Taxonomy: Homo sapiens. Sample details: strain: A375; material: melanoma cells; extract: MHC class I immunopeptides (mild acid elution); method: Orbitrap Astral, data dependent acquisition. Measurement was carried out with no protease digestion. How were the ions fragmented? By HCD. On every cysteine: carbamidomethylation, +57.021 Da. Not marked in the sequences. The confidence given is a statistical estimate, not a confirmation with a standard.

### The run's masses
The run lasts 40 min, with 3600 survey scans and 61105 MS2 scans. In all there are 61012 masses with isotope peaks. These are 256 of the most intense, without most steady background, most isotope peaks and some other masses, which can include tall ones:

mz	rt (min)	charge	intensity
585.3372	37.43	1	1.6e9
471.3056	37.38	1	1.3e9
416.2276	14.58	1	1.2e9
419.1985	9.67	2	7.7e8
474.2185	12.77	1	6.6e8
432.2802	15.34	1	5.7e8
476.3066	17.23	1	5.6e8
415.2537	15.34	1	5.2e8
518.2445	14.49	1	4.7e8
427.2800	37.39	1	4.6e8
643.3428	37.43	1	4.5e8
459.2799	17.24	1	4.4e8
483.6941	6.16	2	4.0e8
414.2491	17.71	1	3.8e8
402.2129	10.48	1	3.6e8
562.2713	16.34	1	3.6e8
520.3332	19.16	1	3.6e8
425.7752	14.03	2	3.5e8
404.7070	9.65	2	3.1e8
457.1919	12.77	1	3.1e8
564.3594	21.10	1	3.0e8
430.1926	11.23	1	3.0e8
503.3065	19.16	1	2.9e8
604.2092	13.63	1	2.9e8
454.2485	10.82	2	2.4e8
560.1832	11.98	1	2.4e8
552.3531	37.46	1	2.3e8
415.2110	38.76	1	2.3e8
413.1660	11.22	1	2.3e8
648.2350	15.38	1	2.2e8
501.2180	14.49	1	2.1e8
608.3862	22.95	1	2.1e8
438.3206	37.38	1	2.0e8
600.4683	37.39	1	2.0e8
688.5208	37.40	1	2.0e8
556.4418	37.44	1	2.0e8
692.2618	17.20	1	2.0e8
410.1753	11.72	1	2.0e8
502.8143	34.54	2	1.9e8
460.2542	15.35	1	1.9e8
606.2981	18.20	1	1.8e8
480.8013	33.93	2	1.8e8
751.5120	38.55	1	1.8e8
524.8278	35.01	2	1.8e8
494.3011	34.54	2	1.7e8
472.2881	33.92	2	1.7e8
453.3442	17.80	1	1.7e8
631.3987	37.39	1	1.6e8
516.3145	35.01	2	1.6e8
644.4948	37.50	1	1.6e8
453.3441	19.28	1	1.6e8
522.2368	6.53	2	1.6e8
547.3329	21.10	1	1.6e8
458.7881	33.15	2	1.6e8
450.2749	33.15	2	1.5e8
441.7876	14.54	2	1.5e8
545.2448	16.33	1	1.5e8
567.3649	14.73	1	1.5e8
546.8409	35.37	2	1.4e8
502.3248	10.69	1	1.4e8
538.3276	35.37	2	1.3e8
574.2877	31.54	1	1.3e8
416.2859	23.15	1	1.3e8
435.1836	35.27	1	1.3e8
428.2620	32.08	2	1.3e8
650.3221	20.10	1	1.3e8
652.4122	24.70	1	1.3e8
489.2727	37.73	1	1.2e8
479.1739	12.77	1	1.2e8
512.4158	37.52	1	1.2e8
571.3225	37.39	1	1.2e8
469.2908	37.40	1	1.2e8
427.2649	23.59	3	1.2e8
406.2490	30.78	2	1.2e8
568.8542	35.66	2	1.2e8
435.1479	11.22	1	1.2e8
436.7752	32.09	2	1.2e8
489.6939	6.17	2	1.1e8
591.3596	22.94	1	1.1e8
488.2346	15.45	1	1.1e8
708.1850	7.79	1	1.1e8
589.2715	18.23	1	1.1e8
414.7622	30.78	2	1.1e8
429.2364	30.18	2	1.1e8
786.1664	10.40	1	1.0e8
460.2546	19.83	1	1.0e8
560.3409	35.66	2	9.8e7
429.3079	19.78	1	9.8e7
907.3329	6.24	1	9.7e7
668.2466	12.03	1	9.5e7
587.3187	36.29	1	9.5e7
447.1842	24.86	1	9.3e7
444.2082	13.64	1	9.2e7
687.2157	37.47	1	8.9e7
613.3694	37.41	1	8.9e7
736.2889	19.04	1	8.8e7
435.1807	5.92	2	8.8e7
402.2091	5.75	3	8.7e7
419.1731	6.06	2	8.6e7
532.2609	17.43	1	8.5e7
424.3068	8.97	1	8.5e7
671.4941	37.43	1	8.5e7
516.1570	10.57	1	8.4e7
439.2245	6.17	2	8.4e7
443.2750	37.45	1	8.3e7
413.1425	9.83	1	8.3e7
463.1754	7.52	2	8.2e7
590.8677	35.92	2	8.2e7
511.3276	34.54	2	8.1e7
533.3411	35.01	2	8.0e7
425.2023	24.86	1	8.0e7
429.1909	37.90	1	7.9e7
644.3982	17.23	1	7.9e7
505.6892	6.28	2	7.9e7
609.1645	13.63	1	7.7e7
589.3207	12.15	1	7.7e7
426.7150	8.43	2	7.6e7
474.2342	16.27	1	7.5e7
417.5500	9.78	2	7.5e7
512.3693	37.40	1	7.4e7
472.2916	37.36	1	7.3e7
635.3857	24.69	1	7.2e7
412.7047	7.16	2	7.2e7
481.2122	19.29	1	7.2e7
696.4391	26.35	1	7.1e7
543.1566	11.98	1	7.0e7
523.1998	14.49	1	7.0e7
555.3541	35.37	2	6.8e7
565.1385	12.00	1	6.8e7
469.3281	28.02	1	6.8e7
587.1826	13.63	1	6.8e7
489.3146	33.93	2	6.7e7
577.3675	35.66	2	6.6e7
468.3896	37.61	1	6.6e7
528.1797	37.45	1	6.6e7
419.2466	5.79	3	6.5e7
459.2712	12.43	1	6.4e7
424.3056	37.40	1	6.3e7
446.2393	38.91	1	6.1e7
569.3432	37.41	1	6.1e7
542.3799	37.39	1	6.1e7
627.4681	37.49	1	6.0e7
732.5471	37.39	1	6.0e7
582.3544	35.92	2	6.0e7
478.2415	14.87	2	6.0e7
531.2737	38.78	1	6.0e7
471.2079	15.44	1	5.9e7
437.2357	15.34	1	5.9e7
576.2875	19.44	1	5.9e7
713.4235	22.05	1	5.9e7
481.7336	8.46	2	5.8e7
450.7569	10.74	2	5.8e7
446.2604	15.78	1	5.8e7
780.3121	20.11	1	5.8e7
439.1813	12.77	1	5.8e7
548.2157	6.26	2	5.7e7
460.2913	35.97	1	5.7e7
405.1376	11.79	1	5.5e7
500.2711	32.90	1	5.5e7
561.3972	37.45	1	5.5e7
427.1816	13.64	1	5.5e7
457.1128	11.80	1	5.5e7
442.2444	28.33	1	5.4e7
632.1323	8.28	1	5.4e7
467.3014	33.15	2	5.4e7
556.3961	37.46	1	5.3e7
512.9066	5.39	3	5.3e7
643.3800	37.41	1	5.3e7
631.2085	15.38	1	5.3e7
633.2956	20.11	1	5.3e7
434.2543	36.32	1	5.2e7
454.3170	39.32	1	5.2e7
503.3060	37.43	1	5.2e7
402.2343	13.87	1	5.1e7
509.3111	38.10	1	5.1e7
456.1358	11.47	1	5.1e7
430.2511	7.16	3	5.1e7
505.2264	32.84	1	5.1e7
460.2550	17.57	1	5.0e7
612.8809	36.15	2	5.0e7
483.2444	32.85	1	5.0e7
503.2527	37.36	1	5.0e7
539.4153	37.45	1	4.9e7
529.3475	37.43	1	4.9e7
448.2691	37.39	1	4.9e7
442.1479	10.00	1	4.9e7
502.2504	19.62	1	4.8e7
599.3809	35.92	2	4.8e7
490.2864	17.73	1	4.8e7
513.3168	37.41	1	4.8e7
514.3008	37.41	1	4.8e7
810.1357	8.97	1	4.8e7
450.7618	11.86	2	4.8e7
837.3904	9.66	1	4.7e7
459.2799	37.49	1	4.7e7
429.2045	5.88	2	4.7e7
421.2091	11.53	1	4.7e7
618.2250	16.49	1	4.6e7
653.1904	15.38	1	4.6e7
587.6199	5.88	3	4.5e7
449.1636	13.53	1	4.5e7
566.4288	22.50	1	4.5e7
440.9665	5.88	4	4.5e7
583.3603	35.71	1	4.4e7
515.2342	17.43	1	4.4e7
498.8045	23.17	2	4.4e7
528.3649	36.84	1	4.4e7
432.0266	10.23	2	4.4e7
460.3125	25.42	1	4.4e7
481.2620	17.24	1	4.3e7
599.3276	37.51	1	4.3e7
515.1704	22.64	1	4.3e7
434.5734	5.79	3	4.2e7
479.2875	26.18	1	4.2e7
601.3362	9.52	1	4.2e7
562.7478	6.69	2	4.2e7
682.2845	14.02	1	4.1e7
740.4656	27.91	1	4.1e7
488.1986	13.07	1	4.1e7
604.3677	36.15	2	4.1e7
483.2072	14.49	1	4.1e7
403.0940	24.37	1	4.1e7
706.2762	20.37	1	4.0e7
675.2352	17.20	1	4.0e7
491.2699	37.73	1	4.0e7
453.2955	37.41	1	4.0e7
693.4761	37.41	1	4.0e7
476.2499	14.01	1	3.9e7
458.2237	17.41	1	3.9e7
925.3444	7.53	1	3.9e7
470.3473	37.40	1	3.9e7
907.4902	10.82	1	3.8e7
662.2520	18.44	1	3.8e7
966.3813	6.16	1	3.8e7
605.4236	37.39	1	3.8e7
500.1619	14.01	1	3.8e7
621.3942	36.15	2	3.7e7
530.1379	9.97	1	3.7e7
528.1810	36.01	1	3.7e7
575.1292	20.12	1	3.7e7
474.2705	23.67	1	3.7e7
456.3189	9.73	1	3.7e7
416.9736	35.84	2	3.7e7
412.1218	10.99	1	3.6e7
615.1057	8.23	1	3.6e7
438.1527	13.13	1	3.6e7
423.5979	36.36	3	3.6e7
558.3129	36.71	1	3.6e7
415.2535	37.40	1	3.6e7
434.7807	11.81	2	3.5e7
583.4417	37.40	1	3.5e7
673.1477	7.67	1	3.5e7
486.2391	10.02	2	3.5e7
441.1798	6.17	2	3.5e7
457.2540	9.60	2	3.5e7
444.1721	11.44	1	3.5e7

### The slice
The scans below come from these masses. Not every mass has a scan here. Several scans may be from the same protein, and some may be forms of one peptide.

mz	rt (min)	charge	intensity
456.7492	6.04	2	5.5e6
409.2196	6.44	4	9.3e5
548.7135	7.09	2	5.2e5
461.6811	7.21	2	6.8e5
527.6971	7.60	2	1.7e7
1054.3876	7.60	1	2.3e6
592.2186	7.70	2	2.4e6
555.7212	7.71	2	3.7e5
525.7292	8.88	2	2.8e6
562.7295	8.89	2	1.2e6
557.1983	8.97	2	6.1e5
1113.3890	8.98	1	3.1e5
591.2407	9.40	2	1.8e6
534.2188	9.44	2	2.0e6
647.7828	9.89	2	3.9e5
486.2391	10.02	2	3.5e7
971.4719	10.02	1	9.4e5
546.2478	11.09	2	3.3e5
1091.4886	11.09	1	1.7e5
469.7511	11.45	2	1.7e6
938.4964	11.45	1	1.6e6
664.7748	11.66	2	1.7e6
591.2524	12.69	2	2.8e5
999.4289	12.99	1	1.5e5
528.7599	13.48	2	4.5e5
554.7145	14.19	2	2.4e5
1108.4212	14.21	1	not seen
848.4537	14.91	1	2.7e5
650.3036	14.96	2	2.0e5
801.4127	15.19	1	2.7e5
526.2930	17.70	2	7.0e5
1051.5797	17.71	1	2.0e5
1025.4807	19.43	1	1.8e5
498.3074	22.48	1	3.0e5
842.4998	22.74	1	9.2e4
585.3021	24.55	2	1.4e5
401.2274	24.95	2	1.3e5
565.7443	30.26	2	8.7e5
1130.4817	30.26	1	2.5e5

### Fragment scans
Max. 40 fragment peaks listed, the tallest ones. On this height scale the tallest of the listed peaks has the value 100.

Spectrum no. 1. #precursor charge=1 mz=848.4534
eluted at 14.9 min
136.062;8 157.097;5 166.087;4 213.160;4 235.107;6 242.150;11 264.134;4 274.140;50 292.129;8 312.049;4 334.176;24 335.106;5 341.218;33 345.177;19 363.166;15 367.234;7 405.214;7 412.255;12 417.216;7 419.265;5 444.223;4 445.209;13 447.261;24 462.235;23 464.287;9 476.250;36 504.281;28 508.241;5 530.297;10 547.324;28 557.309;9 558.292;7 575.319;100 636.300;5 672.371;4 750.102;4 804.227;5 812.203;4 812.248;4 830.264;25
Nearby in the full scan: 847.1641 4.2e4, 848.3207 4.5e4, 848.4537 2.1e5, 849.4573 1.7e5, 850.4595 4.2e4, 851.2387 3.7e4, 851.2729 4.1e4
Matched peaks: 274.14 (y3), 345.18 (y4), 508.24 (y5), 636.30 (y6), 213.16 (b2), 341.22 (b3), 504.28 (b4), 575.32 (b5), 672.37 (b6), 557.31 (b5-H2O), 558.29 (b5-NH3), 547.32 (a5), 235.11 (int(YA)), 242.15 (int(LQ)), 264.13 (int(QY-CO)), 292.13 (int(QY)), 363.17 (int(QYA)), 405.21 (int(LQY)), 476.25 (int(LQYA))
Sequence: VLQYAPSA
Estimated confidence: very high, 99%
Source protein: Coatomer subunit epsilon (COPE, O14579)

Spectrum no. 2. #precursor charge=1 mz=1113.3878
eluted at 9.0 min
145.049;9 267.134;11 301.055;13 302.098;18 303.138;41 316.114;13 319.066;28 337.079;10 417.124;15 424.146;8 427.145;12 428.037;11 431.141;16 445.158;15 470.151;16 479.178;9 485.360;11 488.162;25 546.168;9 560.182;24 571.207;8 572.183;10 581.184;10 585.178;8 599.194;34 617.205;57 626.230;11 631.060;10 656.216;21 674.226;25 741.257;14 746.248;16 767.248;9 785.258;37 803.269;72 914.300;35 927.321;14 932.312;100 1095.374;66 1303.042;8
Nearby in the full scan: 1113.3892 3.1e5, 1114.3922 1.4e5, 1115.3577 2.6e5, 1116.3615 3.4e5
Matched peaks: 626.23 (y5), 741.26 (y6), 927.32 (y8), 488.16 (b5), 617.21 (b6), 674.23 (b7), 803.27 (b8), 932.31 (b9), 479.18 (y4-H2O), 470.15 (b5-H2O), 599.19 (b6-H2O), 656.22 (b7-H2O), 785.26 (b8-H2O), 914.30 (b9-H2O), 1095.37 (parent-H2O), 302.10 (int(DGE)), 316.11 (int(EGE)), 417.12 (int(DGED)), 431.14 (int(GEDE)), 445.16 (int(EGEE))
Sequence: ADGEDEGEEY
Estimated confidence: very high, 99%
Source protein: Tubulin alpha-1C chain (TUBA1C, Q9BQE3)

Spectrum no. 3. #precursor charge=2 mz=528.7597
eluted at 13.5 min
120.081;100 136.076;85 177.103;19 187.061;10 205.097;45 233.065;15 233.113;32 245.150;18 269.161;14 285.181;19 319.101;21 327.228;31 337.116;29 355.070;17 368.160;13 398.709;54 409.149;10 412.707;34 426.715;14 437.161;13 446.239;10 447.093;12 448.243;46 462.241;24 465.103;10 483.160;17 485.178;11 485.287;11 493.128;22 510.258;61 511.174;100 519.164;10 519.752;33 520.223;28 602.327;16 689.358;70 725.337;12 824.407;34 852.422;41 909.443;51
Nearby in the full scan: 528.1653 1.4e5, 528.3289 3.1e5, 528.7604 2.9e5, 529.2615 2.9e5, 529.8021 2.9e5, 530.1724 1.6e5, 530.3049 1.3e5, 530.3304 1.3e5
Matched peaks: 233.11 (y2), 602.33 (y5), 689.36 (y6), 852.42 (y7), 426.72 (y7++), 909.44 (y8), 205.10 (b2), 368.16 (b3), 725.34 (b6), 824.41 (b7), 412.71 (b7++), 462.24 (b8++), 177.10 (a2), 519.75 (parent-H2O++), 120.08 (immonium F), 136.08 (immonium Y)
Sequence: FGYSNRVVD
Estimated confidence: very high, 99%
Source protein: Glyceraldehyde-3-phosphate dehydrogenase (GAPDH, P04406)

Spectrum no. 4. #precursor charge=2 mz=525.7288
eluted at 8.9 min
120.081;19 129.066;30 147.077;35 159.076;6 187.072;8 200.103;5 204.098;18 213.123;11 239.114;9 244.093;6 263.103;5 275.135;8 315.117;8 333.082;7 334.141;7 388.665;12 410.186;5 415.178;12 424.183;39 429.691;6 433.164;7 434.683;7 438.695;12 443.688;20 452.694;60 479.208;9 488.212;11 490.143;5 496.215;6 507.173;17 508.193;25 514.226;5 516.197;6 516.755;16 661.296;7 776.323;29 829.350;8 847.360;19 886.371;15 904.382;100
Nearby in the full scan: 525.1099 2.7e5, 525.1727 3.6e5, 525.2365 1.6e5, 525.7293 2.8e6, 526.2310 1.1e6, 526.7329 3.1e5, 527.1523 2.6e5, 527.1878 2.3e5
Matched peaks: 147.08 (y2), 204.10 (y3), 275.14 (y4), 239.11 (b2), 514.23 (b5), 661.30 (b6), 776.32 (b7), 388.67 (b7++), 847.36 (b8), 424.18 (b8++), 904.38 (b9), 452.69 (b9++), 488.21 (b10++), 129.07 (y2-H2O), 496.22 (b5-H2O), 829.35 (b8-H2O), 415.18 (b8-H2O++), 886.37 (b9-H2O), 443.69 (b9-H2O++), 479.21 (b10-H2O++), 159.08 (int(DA-CO)), 187.07 (int(DA)), 200.10 (int(AGA)), 244.09 (int(DAG)), 263.10 (int(FD)), 334.14 (int(FDA)), 120.08 (immonium F)
Sequence: THSSTFDAGAG
Estimated confidence: very high, 99%
Source protein: Glyceraldehyde-3-phosphate dehydrogenase (GAPDH, P04406)

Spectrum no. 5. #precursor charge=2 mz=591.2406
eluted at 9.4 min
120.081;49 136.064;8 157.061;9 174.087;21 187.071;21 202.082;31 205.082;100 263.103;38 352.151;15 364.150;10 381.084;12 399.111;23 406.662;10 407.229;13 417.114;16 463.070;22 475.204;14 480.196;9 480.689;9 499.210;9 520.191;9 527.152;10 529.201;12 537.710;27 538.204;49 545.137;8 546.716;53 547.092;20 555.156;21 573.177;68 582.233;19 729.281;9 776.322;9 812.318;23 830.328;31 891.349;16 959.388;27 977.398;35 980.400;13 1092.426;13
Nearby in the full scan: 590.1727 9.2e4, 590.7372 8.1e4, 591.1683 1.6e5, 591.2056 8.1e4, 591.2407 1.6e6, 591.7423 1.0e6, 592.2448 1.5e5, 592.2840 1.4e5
Matched peaks: 205.08 (y2), 352.15 (y3), 980.40 (y9), 202.08 (b2), 729.28 (b7), 830.33 (b8), 977.40 (b9), 1092.43 (b10), 546.72 (b10++), 187.07 (y2-H2O), 812.32 (b8-H2O), 406.66 (b8-H2O++), 959.39 (b9-H2O), 480.20 (b9-H2O++), 480.69 (b9-NH3++), 537.71 (b10-H2O++), 174.09 (a2), 582.23 (parent-H2O++), 263.10 (int(FD)), 364.15 (int(TFD)), 120.08 (immonium F)
Sequence: NSDTHSSTFDA
Estimated confidence: very high, 99%
Source protein: Glyceraldehyde-3-phosphate dehydrogenase (GAPDH, P04406)

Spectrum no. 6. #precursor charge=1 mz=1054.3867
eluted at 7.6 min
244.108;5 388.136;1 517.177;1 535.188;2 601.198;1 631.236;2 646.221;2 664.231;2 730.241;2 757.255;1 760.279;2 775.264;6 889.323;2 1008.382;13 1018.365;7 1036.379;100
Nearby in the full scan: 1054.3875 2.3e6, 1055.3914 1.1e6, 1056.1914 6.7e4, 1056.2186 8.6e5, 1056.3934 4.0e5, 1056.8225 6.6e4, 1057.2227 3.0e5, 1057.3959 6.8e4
Matched peaks: 535.19 (y4), 664.23 (y5), 388.14 (y3-H2O), 517.18 (y4-H2O), 646.22 (y5-H2O), 775.26 (y6-H2O), 631.24 (b6-H2O), 760.28 (b7-H2O), 889.32 (b8-H2O), 1036.38 (parent-H2O)
Sequence: FGGEEEEEE
Estimated confidence: high, 90%
Source protein: Cysteine/serine-rich nuclear protein 1 (CSRNP1, Q96S65)

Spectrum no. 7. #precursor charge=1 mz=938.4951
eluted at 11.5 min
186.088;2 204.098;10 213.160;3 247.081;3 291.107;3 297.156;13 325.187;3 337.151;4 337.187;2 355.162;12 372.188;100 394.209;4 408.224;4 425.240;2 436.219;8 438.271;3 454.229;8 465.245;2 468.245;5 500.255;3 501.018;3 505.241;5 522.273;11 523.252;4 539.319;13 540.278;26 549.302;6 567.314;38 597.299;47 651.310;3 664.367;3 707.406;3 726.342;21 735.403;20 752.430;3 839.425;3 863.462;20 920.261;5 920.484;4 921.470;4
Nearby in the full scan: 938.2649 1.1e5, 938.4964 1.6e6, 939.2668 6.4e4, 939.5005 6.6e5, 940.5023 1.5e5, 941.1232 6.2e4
Matched peaks: 204.10 (y2), 372.19 (y4), 540.28 (y6), 597.30 (y7), 726.34 (y8), 839.43 (y9), 213.16 (b2), 567.31 (b6), 664.37 (b7), 735.40 (b8), 863.46 (b9), 186.09 (y2-H2O), 523.25 (y6-NH3), 549.30 (b6-H2O), 539.32 (a6), 707.41 (a8), 920.48 (parent-H2O), 921.47 (parent-NH3), 297.16 (int(PAQ)), 337.19 (int(PAPA)), 355.16 (int(EGPA)), 465.25 (int(PAPAQ))
Sequence: VLEGPAPAQG
Estimated confidence: very high, 99%
Source protein: Apolipoprotein C-I (APOC1, P02654)

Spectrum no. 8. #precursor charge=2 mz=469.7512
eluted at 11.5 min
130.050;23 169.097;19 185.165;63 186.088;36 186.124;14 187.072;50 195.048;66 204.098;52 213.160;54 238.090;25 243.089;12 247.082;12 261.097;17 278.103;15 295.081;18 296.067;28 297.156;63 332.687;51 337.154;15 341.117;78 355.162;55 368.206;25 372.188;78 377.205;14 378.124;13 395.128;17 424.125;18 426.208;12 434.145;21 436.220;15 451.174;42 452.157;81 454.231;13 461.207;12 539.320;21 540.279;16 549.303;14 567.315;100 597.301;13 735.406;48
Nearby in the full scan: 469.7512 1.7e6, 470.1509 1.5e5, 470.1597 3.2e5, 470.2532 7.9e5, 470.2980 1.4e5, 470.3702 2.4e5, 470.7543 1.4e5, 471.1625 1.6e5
Same neutral mass as scan 7, in a different charge state and at about the same time. Recurring here: scan 7's b2, b6, b8, y2, y4, y6 and y7.
Matched peaks: 204.10 (y2), 372.19 (y4), 540.28 (y6), 597.30 (y7), 213.16 (b2), 567.32 (b6), 735.41 (b8), 186.09 (y2-H2O), 187.07 (y2-NH3), 355.16 (y4-NH3), 549.30 (b6-H2O), 185.17 (a2), 539.32 (a6), 169.10 (int(PA)), 297.16 (int(PAQ))
Sequence: VLEGPAPAQG
Estimated confidence: very high, 99%
Source protein: Apolipoprotein C-I (APOC1, P02654)

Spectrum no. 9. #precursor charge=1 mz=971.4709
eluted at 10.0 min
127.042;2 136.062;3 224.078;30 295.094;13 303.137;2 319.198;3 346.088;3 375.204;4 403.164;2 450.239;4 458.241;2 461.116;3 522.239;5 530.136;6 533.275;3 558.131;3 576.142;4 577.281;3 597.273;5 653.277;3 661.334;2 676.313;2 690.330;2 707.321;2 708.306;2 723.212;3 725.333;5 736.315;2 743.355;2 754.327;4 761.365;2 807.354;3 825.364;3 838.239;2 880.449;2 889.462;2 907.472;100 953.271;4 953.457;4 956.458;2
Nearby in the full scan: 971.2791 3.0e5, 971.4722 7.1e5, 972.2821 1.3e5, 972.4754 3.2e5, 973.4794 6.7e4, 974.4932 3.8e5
Matched peaks: 319.20 (y3), 450.24 (y4), 597.27 (y5), 725.33 (y6), 375.20 (b3), 522.24 (b4), 653.28 (b5), 754.33 (b6), 825.36 (b7), 533.28 (y5-CH4SO), 661.33 (y6-CH4SO), 707.32 (y6-H2O), 708.31 (y6-NH3), 458.24 (b4-CH4SO), 690.33 (b6-CH4SO), 736.32 (b6-H2O), 761.37 (b7-CH4SO), 807.35 (b7-H2O), 907.47 (parent-CH4SO), 953.46 (parent-H2O)
Sequence: FVQM(ox)MTAK
Estimated confidence: very high, 98%
Source protein: Calmodulin-1 (CALM1, P0DP23)

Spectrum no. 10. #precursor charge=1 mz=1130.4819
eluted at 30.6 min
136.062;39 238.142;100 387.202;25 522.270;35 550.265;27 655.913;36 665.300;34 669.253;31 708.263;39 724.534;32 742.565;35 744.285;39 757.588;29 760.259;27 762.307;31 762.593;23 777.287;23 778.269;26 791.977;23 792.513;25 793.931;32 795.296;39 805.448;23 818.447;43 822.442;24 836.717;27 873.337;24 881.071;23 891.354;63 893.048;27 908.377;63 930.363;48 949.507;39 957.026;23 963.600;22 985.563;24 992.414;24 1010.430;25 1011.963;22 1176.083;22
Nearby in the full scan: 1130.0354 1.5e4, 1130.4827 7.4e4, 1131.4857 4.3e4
Matched peaks: 744.29 (y6), 930.36 (y7), 387.20 (b3), 550.27 (b4), 908.38 (b7), 762.31 (b6-NH3), 891.35 (b7-NH3), 522.27 (a4)
Sequence: ISWYDNEFG
Estimated confidence: very high, 99%
Source protein: Glyceraldehyde-3-phosphate dehydrogenase (GAPDH, P04406)

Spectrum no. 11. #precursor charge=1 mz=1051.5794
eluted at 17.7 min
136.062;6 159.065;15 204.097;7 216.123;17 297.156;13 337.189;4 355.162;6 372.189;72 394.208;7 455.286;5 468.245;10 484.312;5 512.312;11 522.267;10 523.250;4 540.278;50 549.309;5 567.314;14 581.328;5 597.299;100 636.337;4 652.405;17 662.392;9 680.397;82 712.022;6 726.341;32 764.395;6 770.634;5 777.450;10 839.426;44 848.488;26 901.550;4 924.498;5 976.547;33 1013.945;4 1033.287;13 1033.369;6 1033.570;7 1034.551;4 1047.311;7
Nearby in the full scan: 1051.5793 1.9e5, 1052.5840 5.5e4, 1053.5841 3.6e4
Against scan 8, the neutral mass is about 113.08 Da heavier. Recurring here: scan 8's y2, y4, y6 and y7. Moved by the same mass: that scan's b6 to 680.40 (b7 here), b8 to 848.49 (b9 here).
Matched peaks: 204.10 (y2), 372.19 (y4), 540.28 (y6), 597.30 (y7), 726.34 (y8), 839.43 (y9), 455.29 (b4), 512.31 (b5), 680.40 (b7), 777.45 (b8), 848.49 (b9), 976.55 (b10), 523.25 (y6-NH3), 662.39 (b7-H2O), 484.31 (a5), 652.41 (a7), 1033.57 (parent-H2O), 1034.55 (parent-NH3), 297.16 (int(PAQ)), 337.19 (int(PAPA)), 355.16 (int(EGPA))
Sequence: IVLEGPAPAQG
Estimated confidence: very high, 99%
Source protein: Apolipoprotein C-I (APOC1, P02654)

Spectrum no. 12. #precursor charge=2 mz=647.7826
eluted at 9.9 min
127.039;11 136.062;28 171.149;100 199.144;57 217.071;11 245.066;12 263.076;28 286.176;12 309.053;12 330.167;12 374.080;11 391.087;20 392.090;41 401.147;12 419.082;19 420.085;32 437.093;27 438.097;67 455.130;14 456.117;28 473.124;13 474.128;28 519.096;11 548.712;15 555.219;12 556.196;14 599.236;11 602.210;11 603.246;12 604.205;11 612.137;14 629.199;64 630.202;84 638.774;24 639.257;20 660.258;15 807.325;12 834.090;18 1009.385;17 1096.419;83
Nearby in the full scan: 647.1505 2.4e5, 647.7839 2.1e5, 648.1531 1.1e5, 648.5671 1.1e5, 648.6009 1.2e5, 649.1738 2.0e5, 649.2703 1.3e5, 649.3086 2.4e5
Matched peaks: 660.26 (y6), 807.33 (y7), 1009.39 (y9), 1096.42 (y10), 548.71 (y10++), 199.14 (b2), 286.18 (b3), 171.15 (a2), 638.77 (parent-H2O++)
Sequence: VVSSDFNSDTHS
Estimated confidence: high, 90%
Source protein: Glyceraldehyde-3-phosphate dehydrogenase (GAPDH, P04406)

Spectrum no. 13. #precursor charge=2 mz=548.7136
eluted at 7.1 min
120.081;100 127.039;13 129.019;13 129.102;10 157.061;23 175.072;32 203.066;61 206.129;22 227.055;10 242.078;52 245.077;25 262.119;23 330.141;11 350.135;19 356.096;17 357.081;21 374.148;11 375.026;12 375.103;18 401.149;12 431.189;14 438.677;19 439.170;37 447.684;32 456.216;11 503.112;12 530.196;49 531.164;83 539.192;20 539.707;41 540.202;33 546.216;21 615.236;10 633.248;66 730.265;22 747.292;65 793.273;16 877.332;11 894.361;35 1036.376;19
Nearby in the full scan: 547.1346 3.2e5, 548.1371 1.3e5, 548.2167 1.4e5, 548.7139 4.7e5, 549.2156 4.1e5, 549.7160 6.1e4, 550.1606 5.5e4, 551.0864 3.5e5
Matched peaks: 330.14 (y3), 431.19 (y4), 546.22 (y5), 633.25 (y6), 747.29 (y7), 374.15 (y7++), 894.36 (y8), 447.68 (y8++), 203.07 (b2), 350.14 (b3), 615.24 (y6-H2O), 730.27 (y7-NH3), 877.33 (y8-NH3), 438.68 (y8-H2O++), 439.17 (y8-NH3++), 175.07 (a2), 539.71 (parent-H2O++), 540.20 (parent-NH3++), 262.12 (int(FN)), 120.08 (immonium F)
Sequence: SDFNSDTHSS
Estimated confidence: very high, 99%
Source protein: Glyceraldehyde-3-phosphate dehydrogenase (GAPDH, P04406)

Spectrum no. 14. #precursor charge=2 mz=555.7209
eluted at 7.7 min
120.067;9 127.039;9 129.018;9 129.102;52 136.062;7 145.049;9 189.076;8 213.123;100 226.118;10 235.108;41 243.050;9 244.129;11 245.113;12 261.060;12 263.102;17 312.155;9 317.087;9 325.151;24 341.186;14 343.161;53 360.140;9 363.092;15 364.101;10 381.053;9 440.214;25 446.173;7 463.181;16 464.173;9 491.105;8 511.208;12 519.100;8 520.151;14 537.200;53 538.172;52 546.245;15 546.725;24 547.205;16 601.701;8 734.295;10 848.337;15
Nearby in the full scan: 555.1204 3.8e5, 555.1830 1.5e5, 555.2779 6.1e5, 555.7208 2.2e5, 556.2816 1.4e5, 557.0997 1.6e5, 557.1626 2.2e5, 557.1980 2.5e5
Matched peaks: 120.07 (y1), 734.30 (y7), 848.34 (y8), 263.10 (b2), 464.17 (b4), 235.11 (a2), 547.21 (parent-NH3++)
Sequence: DFNSDTHSST
Estimated confidence: high, 90%
Source protein: Glyceraldehyde-3-phosphate dehydrogenase (GAPDH, P04406)

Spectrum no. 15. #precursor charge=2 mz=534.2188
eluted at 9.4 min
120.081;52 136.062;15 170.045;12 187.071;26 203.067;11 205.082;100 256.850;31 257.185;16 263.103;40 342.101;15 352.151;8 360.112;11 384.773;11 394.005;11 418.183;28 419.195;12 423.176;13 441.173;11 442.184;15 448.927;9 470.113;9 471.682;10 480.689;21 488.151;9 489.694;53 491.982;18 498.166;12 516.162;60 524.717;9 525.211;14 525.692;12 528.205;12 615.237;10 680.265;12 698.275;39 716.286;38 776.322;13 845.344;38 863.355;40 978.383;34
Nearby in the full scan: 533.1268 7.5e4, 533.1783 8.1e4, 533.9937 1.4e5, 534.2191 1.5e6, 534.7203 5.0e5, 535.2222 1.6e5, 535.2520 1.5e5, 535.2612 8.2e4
Compared with scan 5, the neutral mass is about 114.04 Da lighter. Recurring here: that scan's y2 and y3. Shifted by that mass, divided by the ion's charge: that scan's b7 to 615.24 (b6 here), b8 to 716.29 (b7 here), b9 to 863.36 (b8 here), b10 to 978.38 (b9 here), b10++ to 489.69 (b9++ here).
Matched peaks: 205.08 (y2), 352.15 (y3), 203.07 (b2), 441.17 (b4), 528.21 (b5), 615.24 (b6), 716.29 (b7), 863.36 (b8), 978.38 (b9), 489.69 (b9++), 187.07 (y2-H2O), 698.28 (b7-H2O), 845.34 (b8-H2O), 480.69 (b9-H2O++), 525.21 (parent-H2O++), 263.10 (int(FD)), 120.08 (immonium F)
Sequence: SDTHSSTFDA
Estimated confidence: very high, 99%
Source protein: Glyceraldehyde-3-phosphate dehydrogenase (GAPDH, P04406)

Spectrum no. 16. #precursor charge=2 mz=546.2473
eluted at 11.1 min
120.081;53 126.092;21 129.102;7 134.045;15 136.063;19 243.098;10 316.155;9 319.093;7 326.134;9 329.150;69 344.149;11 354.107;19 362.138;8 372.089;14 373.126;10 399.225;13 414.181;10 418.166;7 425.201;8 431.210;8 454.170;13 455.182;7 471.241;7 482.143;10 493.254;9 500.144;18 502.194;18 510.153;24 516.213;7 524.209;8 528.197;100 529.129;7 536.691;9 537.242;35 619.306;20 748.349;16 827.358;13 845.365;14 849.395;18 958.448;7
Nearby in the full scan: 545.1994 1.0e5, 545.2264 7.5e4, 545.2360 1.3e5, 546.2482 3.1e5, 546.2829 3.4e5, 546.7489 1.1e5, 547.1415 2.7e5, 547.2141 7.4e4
Matched peaks: 134.05 (y1), 619.31 (y5), 748.35 (y6), 849.40 (y7), 425.20 (y7++), 243.10 (b2), 344.15 (b3), 845.37 (b7), 958.45 (b8), 316.16 (y3-H2O), 326.13 (b3-H2O), 455.18 (b4-H2O), 827.36 (b7-H2O), 414.18 (b7-H2O++), 537.24 (parent-H2O++)
Sequence: (ac)-AETEERSLD
Estimated confidence: very high, 99%
Source protein: Protein CDV3 homolog (CDV3, Q9UKY7)

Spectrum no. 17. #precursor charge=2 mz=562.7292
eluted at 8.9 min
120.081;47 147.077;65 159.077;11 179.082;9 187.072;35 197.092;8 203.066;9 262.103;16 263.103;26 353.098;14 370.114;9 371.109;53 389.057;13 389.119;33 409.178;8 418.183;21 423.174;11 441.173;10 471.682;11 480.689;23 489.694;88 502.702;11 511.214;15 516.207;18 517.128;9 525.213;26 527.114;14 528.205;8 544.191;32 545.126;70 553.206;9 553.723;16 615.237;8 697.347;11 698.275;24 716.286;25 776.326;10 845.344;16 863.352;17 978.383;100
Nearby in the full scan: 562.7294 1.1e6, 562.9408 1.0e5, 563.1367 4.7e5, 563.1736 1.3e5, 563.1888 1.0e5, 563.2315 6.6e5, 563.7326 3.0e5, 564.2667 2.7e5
Compared with scan 15, the neutral mass is about 57.02 Da heavier. The peaks in common include scan 15's b2, b4, b5, b6, b7, b8, b9 and b9++. Moved by the same mass: that scan's y2 to 262.10 (y3 here).
Matched peaks: 147.08 (y2), 262.10 (y3), 203.07 (b2), 441.17 (b4), 528.21 (b5), 615.24 (b6), 716.29 (b7), 863.35 (b8), 978.38 (b9), 489.69 (b9++), 525.21 (b10++), 698.28 (b7-H2O), 845.34 (b8-H2O), 480.69 (b9-H2O++), 516.21 (b10-H2O++), 553.72 (parent-H2O++), 159.08 (int(DA-CO)), 187.07 (int(DA)), 263.10 (int(FD)), 120.08 (immonium F)
Sequence: SDTHSSTFDAG
Estimated confidence: very high, 99%
Source protein: Glyceraldehyde-3-phosphate dehydrogenase (GAPDH, P04406)

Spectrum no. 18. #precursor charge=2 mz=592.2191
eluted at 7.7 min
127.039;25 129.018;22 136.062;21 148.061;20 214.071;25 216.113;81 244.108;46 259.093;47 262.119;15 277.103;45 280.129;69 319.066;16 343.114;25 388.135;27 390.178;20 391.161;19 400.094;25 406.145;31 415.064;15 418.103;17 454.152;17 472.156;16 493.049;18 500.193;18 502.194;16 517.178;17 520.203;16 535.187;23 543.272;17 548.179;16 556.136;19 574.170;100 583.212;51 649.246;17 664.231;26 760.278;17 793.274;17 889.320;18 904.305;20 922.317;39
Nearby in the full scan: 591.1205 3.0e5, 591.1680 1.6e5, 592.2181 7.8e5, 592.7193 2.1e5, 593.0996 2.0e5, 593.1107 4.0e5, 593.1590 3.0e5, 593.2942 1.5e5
Matched peaks: 148.06 (y1), 277.10 (y2), 406.15 (y3), 535.19 (y4), 664.23 (y5), 793.27 (y6), 922.32 (y7), 262.12 (b3), 391.16 (b4), 520.20 (b5), 649.25 (b6), 259.09 (y2-H2O), 388.14 (y3-H2O), 517.18 (y4-H2O), 904.31 (y7-H2O), 244.11 (b3-H2O), 502.19 (b5-H2O), 760.28 (b7-H2O), 889.32 (b8-H2O), 583.21 (parent-H2O++)
Sequence: FGGEEEEEEE
Estimated confidence: very high, 99%
Source protein: Cysteine/serine-rich nuclear protein 1 (CSRNP1, Q96S65)

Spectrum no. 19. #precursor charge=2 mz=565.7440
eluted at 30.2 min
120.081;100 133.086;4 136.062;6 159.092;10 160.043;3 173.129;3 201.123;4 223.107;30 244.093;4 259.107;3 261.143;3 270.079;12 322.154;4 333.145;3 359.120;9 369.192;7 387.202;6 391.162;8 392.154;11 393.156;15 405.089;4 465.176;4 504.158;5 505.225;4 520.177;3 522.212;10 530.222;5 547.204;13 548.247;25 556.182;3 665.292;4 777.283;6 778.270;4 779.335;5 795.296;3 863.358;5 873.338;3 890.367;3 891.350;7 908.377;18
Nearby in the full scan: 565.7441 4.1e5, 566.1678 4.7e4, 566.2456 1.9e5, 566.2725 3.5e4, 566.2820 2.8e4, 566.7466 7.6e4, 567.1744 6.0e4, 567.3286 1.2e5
Matched peaks: 223.11 (y2), 201.12 (b2), 387.20 (b3), 665.29 (b5), 779.34 (b6), 908.38 (b7), 369.19 (b3-H2O), 890.37 (b7-H2O), 891.35 (b7-NH3), 173.13 (a2), 244.09 (int(NE)), 359.12 (int(DNE)), 391.16 (int(NEF)), 465.18 (int(WYD)), 120.08 (immonium F), 159.09 (immonium W)
Sequence: ISWYDNEFG
Estimated confidence: very high, 99%
Source protein: Glyceraldehyde-3-phosphate dehydrogenase (GAPDH, P04406)

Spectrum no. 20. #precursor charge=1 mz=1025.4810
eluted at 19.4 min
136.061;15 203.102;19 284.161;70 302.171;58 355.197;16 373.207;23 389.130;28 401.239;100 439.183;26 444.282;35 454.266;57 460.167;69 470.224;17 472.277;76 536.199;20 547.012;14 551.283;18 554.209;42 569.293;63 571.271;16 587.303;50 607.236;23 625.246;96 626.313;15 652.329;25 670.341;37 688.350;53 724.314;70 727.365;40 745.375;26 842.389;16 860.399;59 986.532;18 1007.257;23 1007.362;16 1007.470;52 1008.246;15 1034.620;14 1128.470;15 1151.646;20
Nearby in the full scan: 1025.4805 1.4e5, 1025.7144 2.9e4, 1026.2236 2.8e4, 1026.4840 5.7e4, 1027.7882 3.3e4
Matched peaks: 439.18 (y4), 554.21 (y5), 625.25 (y6), 724.31 (y7), 203.10 (b2), 302.17 (b3), 401.24 (b4), 472.28 (b5), 587.30 (b6), 688.35 (b7), 745.38 (b8), 860.40 (b9), 536.20 (y5-H2O), 607.24 (y6-H2O), 454.27 (b5-H2O), 569.29 (b6-H2O), 670.34 (b7-H2O), 727.37 (b8-H2O), 842.39 (b9-H2O), 444.28 (a5), 1007.47 (parent-H2O), 389.13 (int(DTGD))
Sequence: TTVVADTGDF
Estimated confidence: very high, 99%
Source protein: Transaldolase (TALDO1, P37837)

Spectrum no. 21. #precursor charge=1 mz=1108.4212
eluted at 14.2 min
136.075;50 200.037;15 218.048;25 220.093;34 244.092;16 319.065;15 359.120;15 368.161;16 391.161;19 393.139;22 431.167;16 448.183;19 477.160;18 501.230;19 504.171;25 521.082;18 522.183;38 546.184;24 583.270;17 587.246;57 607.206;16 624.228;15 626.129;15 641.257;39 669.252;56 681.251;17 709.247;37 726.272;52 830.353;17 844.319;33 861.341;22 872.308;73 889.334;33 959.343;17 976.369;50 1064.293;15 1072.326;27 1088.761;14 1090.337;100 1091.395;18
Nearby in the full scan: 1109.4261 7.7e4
Matched peaks: 220.09 (y2), 587.25 (y5), 393.14 (b3), 522.18 (b4), 669.25 (b5), 726.27 (b6), 889.33 (b7), 976.37 (b8), 504.17 (b4-H2O), 709.25 (b6-NH3), 872.31 (b7-NH3), 959.34 (b8-NH3), 641.26 (a5), 861.34 (a7), 1091.40 (parent-NH3), 244.09 (int(NE)), 359.12 (int(DNE)), 368.16 (int(FGY)), 391.16 (int(NEF)), 448.18 (int(NEFG)), 136.08 (immonium Y)
Sequence: YDNEFGYSN
Estimated confidence: very high, 99%
Source protein: Glyceraldehyde-3-phosphate dehydrogenase (GAPDH, P04406)

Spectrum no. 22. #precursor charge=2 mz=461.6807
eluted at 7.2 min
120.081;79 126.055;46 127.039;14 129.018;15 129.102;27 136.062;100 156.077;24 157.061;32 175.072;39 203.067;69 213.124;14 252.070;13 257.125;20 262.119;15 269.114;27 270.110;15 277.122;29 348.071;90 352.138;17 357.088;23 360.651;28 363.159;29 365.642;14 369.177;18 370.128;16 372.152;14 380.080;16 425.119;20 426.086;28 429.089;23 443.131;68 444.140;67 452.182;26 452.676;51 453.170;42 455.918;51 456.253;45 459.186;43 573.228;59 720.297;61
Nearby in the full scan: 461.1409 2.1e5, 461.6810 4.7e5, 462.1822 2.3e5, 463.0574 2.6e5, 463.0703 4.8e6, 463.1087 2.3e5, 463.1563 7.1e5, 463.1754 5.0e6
Against scan 13, this peptide measures about 174.07 Da lighter. Recurring here: scan 13's b2. Shifted by that mass: that scan's y3 to 156.08 (y1 here), y4 to 257.13 (y2 here), y5 to 372.15 (y3 here), y6 to 459.19 (y4 here), y7 to 573.23 (y5 here).
Matched peaks: 156.08 (y1), 257.13 (y2), 372.15 (y3), 459.19 (y4), 573.23 (y5), 720.30 (y6), 360.65 (y6++), 203.07 (b2), 352.14 (y6-NH3++), 175.07 (a2), 452.68 (parent-H2O++), 453.17 (parent-NH3++), 120.08 (immonium F)
Sequence: SDFNSDTH
Estimated confidence: very high, 99%
Source protein: Glyceraldehyde-3-phosphate dehydrogenase (GAPDH, P04406)

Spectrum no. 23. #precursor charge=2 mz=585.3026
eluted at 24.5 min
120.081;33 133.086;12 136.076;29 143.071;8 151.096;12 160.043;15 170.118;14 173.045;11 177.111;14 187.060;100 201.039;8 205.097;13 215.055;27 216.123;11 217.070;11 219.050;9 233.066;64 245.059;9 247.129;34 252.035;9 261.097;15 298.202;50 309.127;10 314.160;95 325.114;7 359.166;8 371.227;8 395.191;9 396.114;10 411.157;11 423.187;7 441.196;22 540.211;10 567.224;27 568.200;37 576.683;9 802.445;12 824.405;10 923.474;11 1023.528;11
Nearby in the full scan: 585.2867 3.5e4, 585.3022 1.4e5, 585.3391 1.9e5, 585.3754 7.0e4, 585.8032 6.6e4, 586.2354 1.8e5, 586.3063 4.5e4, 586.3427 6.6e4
Against scan 3, this peptide measures about 113.09 Da heavier. Shared peaks include scan 3's b2 and b7. Shifted by that mass: scan 3's y6 to 802.45 (y7 here).
Matched peaks: 247.13 (y2), 802.45 (y7), 205.10 (b2), 824.41 (b7), 923.47 (b8), 120.08 (immonium F), 136.08 (immonium Y)
Sequence: FGYSNRVVDL
Estimated confidence: high, 90%
Source protein: Glyceraldehyde-3-phosphate dehydrogenase (GAPDH, P04406)

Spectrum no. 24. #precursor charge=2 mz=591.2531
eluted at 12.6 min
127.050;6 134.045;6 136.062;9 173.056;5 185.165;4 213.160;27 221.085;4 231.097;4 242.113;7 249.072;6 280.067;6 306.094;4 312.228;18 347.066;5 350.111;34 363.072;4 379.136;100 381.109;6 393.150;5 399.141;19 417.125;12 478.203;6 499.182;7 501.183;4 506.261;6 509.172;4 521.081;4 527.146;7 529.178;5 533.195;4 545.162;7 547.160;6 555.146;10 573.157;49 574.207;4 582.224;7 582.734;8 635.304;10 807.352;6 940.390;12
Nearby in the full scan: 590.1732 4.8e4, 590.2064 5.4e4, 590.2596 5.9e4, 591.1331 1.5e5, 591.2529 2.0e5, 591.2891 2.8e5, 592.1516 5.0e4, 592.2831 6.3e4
Matched peaks: 134.05 (y1), 249.07 (y2), 306.09 (y3), 940.39 (y9), 242.11 (b2), 417.13 (y4-H2O), 582.73 (parent-NH3++)
Sequence: (ac)-AQPPPDVEGDD
Estimated confidence: high, 90%
Source protein: Peroxisomal 2,4-dienoyl-CoA reductase [(3E)-enoyl-CoA-producing] (DECR2, Q9NUI1)

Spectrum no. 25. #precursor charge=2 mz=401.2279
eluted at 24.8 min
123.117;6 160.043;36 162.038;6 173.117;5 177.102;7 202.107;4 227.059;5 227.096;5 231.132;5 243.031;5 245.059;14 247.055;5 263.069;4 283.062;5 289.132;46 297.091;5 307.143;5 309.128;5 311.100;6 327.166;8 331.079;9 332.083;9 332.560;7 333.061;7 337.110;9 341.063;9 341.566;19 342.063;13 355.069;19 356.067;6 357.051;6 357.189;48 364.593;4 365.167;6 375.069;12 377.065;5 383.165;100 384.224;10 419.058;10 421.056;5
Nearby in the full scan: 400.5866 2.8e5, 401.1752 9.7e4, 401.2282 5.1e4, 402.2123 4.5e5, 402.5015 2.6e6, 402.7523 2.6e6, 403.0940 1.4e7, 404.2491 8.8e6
Matched peaks: -
Sequence: not identified

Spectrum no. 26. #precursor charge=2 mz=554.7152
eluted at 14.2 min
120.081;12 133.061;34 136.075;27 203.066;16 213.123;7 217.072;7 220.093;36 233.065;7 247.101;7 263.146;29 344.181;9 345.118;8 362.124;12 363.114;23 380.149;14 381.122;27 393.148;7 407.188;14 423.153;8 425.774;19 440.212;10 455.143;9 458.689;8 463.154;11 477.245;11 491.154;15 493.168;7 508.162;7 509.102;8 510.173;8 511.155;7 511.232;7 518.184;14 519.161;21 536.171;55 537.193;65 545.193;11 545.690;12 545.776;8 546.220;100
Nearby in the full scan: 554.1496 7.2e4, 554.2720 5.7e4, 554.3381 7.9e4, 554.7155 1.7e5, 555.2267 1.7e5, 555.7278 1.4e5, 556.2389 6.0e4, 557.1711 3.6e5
Matched peaks: 133.06 (y1), 220.09 (y2), 393.15 (b3), 203.07 (y2-NH3), 423.15 (y4-NH3), 545.69 (parent-H2O++), 546.22 (parent-NH3++), 120.08 (immonium F), 136.08 (immonium Y)
Sequence: YDNEFGYSN
Estimated confidence: high, 90%
Source protein: Glyceraldehyde-3-phosphate dehydrogenase (GAPDH, P04406)

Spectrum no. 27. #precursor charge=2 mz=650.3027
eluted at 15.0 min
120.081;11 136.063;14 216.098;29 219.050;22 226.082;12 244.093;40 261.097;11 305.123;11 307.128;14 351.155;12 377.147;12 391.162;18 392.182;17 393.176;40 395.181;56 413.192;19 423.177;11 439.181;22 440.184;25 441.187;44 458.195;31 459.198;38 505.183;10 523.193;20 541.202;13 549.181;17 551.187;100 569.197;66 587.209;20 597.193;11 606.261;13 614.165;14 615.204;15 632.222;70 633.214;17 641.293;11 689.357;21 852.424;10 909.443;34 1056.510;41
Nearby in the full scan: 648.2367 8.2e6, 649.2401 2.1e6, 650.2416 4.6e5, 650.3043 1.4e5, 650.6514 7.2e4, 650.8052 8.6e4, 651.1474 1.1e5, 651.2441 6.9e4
Relative to scan 3, this peptide measures about 243.09 Da heavier. The peaks in common include that scan's y6, y7 and y8.
Matched peaks: 689.36 (y6), 852.42 (y7), 909.44 (y8), 1056.51 (y9), 244.09 (b2), 391.16 (b3), 226.08 (b2-H2O), 216.10 (a2), 641.29 (parent-H2O++), 120.08 (immonium F)
Sequence: NEFGYSNRVVD
Estimated confidence: high, 90%
Source protein: Glyceraldehyde-3-phosphate dehydrogenase (GAPDH, P04406)

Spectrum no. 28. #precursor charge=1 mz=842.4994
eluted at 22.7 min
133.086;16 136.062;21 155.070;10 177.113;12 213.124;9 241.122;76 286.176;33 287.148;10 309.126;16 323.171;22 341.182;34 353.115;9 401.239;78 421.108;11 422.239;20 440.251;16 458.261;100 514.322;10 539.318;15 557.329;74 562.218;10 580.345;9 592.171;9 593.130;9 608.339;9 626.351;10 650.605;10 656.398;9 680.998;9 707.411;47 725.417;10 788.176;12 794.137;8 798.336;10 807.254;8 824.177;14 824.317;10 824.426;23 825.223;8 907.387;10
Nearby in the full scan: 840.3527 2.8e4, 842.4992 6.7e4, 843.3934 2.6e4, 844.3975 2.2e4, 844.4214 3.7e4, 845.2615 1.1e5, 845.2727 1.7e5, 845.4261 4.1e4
Matched peaks: 401.24 (y4), 458.26 (y5), 557.33 (y6), 656.40 (y7), 286.18 (b3), 539.32 (b6), 626.35 (b7), 725.42 (b8), 440.25 (y5-H2O), 608.34 (b7-H2O), 707.41 (b8-H2O), 341.18 (int(VGPS))
Sequence: SVVVGPSVV
Estimated confidence: very high, 99%
Source protein: Alpha-2-HS-glycoprotein (AHSG, P12763, Bos taurus), a common contaminant

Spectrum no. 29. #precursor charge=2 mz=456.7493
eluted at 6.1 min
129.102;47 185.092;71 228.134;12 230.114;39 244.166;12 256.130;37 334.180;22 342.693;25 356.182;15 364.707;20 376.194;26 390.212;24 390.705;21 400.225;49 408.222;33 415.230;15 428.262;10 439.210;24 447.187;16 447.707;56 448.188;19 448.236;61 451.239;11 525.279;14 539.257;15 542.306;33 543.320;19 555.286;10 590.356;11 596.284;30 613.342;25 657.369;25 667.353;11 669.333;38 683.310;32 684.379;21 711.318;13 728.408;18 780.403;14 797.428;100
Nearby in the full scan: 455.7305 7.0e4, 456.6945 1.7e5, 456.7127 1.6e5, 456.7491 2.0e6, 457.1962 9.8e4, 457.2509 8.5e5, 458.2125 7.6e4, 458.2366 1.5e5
Matched peaks: 244.17 (y2), 415.23 (y4), 657.37 (y6), 728.41 (y7), 364.71 (y7++), 400.23 (y8++), 185.09 (b2), 256.13 (b3), 555.29 (b6), 669.33 (b7), 797.43 (b8), 780.40 (b8-NH3), 390.21 (b8-H2O++), 390.71 (b8-NH3++), 228.13 (a3), 448.24 (parent-NH3++), 428.26 (int(KGNK))
Sequence: (ac)-AAANKGNKP
Estimated confidence: very high, 99%
Source protein: Adipose-secreted signaling protein (ADISSP, Q9GZN8)

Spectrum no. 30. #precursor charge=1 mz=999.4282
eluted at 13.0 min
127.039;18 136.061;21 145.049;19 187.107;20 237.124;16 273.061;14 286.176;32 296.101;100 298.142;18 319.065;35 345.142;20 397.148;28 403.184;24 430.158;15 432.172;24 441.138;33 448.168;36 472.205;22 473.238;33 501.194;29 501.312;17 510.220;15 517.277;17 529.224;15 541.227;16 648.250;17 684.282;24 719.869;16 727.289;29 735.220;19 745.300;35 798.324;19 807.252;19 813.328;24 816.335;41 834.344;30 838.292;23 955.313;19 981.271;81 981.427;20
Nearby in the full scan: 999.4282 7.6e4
Matched peaks: 237.12 (y2), 510.22 (y5), 684.28 (y7), 813.33 (y8), 187.11 (b2), 403.18 (b4), 834.34 (b9), 472.21 (b5-H2O), 745.30 (b8-H2O), 816.34 (b9-H2O), 981.43 (parent-H2O), 345.14 (int(SGEA))
Sequence: SVESSSGEAF
Estimated confidence: very high, 99%
Source protein: Alpha-2-HS-glycoprotein (AHSG, P12763, Bos taurus), a common contaminant

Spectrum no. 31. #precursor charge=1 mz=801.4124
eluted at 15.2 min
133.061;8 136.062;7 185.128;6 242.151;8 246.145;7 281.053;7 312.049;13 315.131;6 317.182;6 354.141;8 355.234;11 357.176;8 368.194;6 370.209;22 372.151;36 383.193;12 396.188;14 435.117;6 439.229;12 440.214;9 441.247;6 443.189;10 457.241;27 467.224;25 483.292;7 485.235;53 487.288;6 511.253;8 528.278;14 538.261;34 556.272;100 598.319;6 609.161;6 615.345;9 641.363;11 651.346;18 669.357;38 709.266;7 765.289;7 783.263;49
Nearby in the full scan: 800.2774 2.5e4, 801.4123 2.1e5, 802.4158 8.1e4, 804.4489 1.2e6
Matched peaks: 133.06 (y1), 246.15 (y2), 317.18 (y3), 487.29 (y5), 615.35 (y7), 315.13 (b4), 372.15 (b5), 485.24 (b6), 556.27 (b7), 669.36 (b8), 598.32 (y7-NH3), 354.14 (b5-H2O), 467.22 (b6-H2O), 538.26 (b7-H2O), 651.35 (b8-H2O), 457.24 (a6), 528.28 (a7), 641.36 (a8), 185.13 (int(IA)), 242.15 (int(AGI)), 355.23 (int(GIAL))
Sequence: DAGAGIALN
Estimated confidence: very high, 99%
Source protein: Glyceraldehyde-3-phosphate dehydrogenase (GAPDH, P04406)

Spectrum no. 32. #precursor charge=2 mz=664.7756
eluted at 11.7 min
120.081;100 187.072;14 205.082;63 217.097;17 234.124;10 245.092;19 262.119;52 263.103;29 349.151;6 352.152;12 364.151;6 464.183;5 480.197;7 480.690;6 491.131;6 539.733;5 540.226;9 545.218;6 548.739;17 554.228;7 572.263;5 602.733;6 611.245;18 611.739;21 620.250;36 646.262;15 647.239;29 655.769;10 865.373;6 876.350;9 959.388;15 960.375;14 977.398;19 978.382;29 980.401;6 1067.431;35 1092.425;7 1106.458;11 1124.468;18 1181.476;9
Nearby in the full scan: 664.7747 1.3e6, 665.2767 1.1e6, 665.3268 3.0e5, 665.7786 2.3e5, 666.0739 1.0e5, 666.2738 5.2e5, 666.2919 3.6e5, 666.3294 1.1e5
Relative to scan 5, this peptide measures about 147.07 Da heavier. The peaks in common include that scan's y2, y3 and y9. Moved by the same mass, divided by the ion's charge: scan 5's b2 to 349.15 (b3 here), b7 to 876.35 (b8 here), b8 to 977.40 (b9 here), b9 to 1124.47 (b10 here), b10++ to 620.25 (b11++ here).
Matched peaks: 205.08 (y2), 352.15 (y3), 540.23 (y5), 865.37 (y8), 980.40 (y9), 1067.43 (y10), 1181.48 (y11), 262.12 (b2), 349.15 (b3), 464.18 (b4), 876.35 (b8), 977.40 (b9), 1124.47 (b10), 620.25 (b11++), 187.07 (y2-H2O), 245.09 (b2-NH3), 959.39 (b9-H2O), 960.38 (b9-NH3), 480.20 (b9-H2O++), 480.69 (b9-NH3++), 1106.46 (b10-H2O), 554.23 (b10-NH3++), 611.25 (b11-H2O++), 611.74 (b11-NH3++), 234.12 (a2), 655.77 (parent-H2O++), 263.10 (int(FD)), 364.15 (int(TFD)), 120.08 (immonium F)
Sequence: FNSDTHSSTFDA
Estimated confidence: very high, 99%
Source protein: Glyceraldehyde-3-phosphate dehydrogenase (GAPDH, P04406)

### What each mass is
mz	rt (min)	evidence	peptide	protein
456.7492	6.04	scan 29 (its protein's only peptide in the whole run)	(ac)-AAANKGNKP	ADISSP (rests on one peptide)
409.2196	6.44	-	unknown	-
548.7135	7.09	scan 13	SDFNSDTHSS	GAPDH
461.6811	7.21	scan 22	SDFNSDTH	GAPDH
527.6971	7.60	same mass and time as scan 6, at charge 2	FGGEEEEEE	CSRNP1
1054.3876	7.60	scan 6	FGGEEEEEE	CSRNP1
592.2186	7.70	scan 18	FGGEEEEEEE	CSRNP1
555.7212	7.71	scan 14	DFNSDTHSST	GAPDH
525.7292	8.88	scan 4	THSSTFDAGAG	GAPDH
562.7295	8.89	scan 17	SDTHSSTFDAG	GAPDH
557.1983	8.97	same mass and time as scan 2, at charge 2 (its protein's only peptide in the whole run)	ADGEDEGEEY	TUBA1C (rests on one peptide)
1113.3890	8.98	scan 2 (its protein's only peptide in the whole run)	ADGEDEGEEY	TUBA1C (rests on one peptide)
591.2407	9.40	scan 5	NSDTHSSTFDA	GAPDH
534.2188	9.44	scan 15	SDTHSSTFDA	GAPDH
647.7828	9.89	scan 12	VVSSDFNSDTHS	GAPDH
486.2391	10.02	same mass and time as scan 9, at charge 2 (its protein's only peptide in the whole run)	FVQM(ox)MTAK	CALM1 (rests on one peptide)
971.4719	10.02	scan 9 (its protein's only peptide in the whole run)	FVQM(ox)MTAK	CALM1 (rests on one peptide)
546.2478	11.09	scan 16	(ac)-AETEERSLD	CDV3
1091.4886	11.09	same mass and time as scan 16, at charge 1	(ac)-AETEERSLD	CDV3
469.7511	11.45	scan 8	VLEGPAPAQG	APOC1
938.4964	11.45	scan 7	VLEGPAPAQG	APOC1
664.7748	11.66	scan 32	FNSDTHSSTFDA	GAPDH
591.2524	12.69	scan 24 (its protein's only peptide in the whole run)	(ac)-AQPPPDVEGDD	DECR2 (rests on one peptide)
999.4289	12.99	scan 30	SVESSSGEAF	AHSG of Bos taurus, a contaminant
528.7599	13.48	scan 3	FGYSNRVVD	GAPDH
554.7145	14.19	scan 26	YDNEFGYSN	GAPDH
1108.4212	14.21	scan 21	YDNEFGYSN	GAPDH
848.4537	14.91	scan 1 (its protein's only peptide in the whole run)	VLQYAPSA	COPE (rests on one peptide)
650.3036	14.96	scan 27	NEFGYSNRVVD	GAPDH
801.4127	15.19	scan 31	DAGAGIALN	GAPDH
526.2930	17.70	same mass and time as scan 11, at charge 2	IVLEGPAPAQG	APOC1
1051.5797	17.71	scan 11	IVLEGPAPAQG	APOC1
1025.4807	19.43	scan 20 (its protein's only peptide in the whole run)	TTVVADTGDF	TALDO1 (rests on one peptide)
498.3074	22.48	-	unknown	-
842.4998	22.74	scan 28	SVVVGPSVV	AHSG of Bos taurus, a contaminant
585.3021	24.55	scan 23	FGYSNRVVDL	GAPDH
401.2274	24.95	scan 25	unknown	-
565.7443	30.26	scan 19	ISWYDNEFG	GAPDH
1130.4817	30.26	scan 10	ISWYDNEFG	GAPDH

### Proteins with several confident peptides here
- Scans 3, 4, 5, 10, 12, 13, 14, 15, 17, 19, 21, 22, 23, 26, 27, 31 and 32: 15 peptides of Glyceraldehyde-3-phosphate dehydrogenase (GAPDH, P04406). These scans cover residues 281-304 and 311-327 of its 335 residues.
- Scans 6 and 18: 2 peptides of Cysteine/serine-rich nuclear protein 1 (CSRNP1, Q96S65). These scans cover residues 402-411 of its 589 residues.
- Scans 7, 8 and 11: 2 peptides of Apolipoprotein C-I (APOC1, P02654). These scans cover residues 16-26 of its 83 residues.
- Scans 28 and 30: 2 peptides of Alpha-2-HS-glycoprotein (AHSG, P12763, Bos taurus), a common contaminant. These scans cover residues 290-298 and 320-329 of its 359 residues.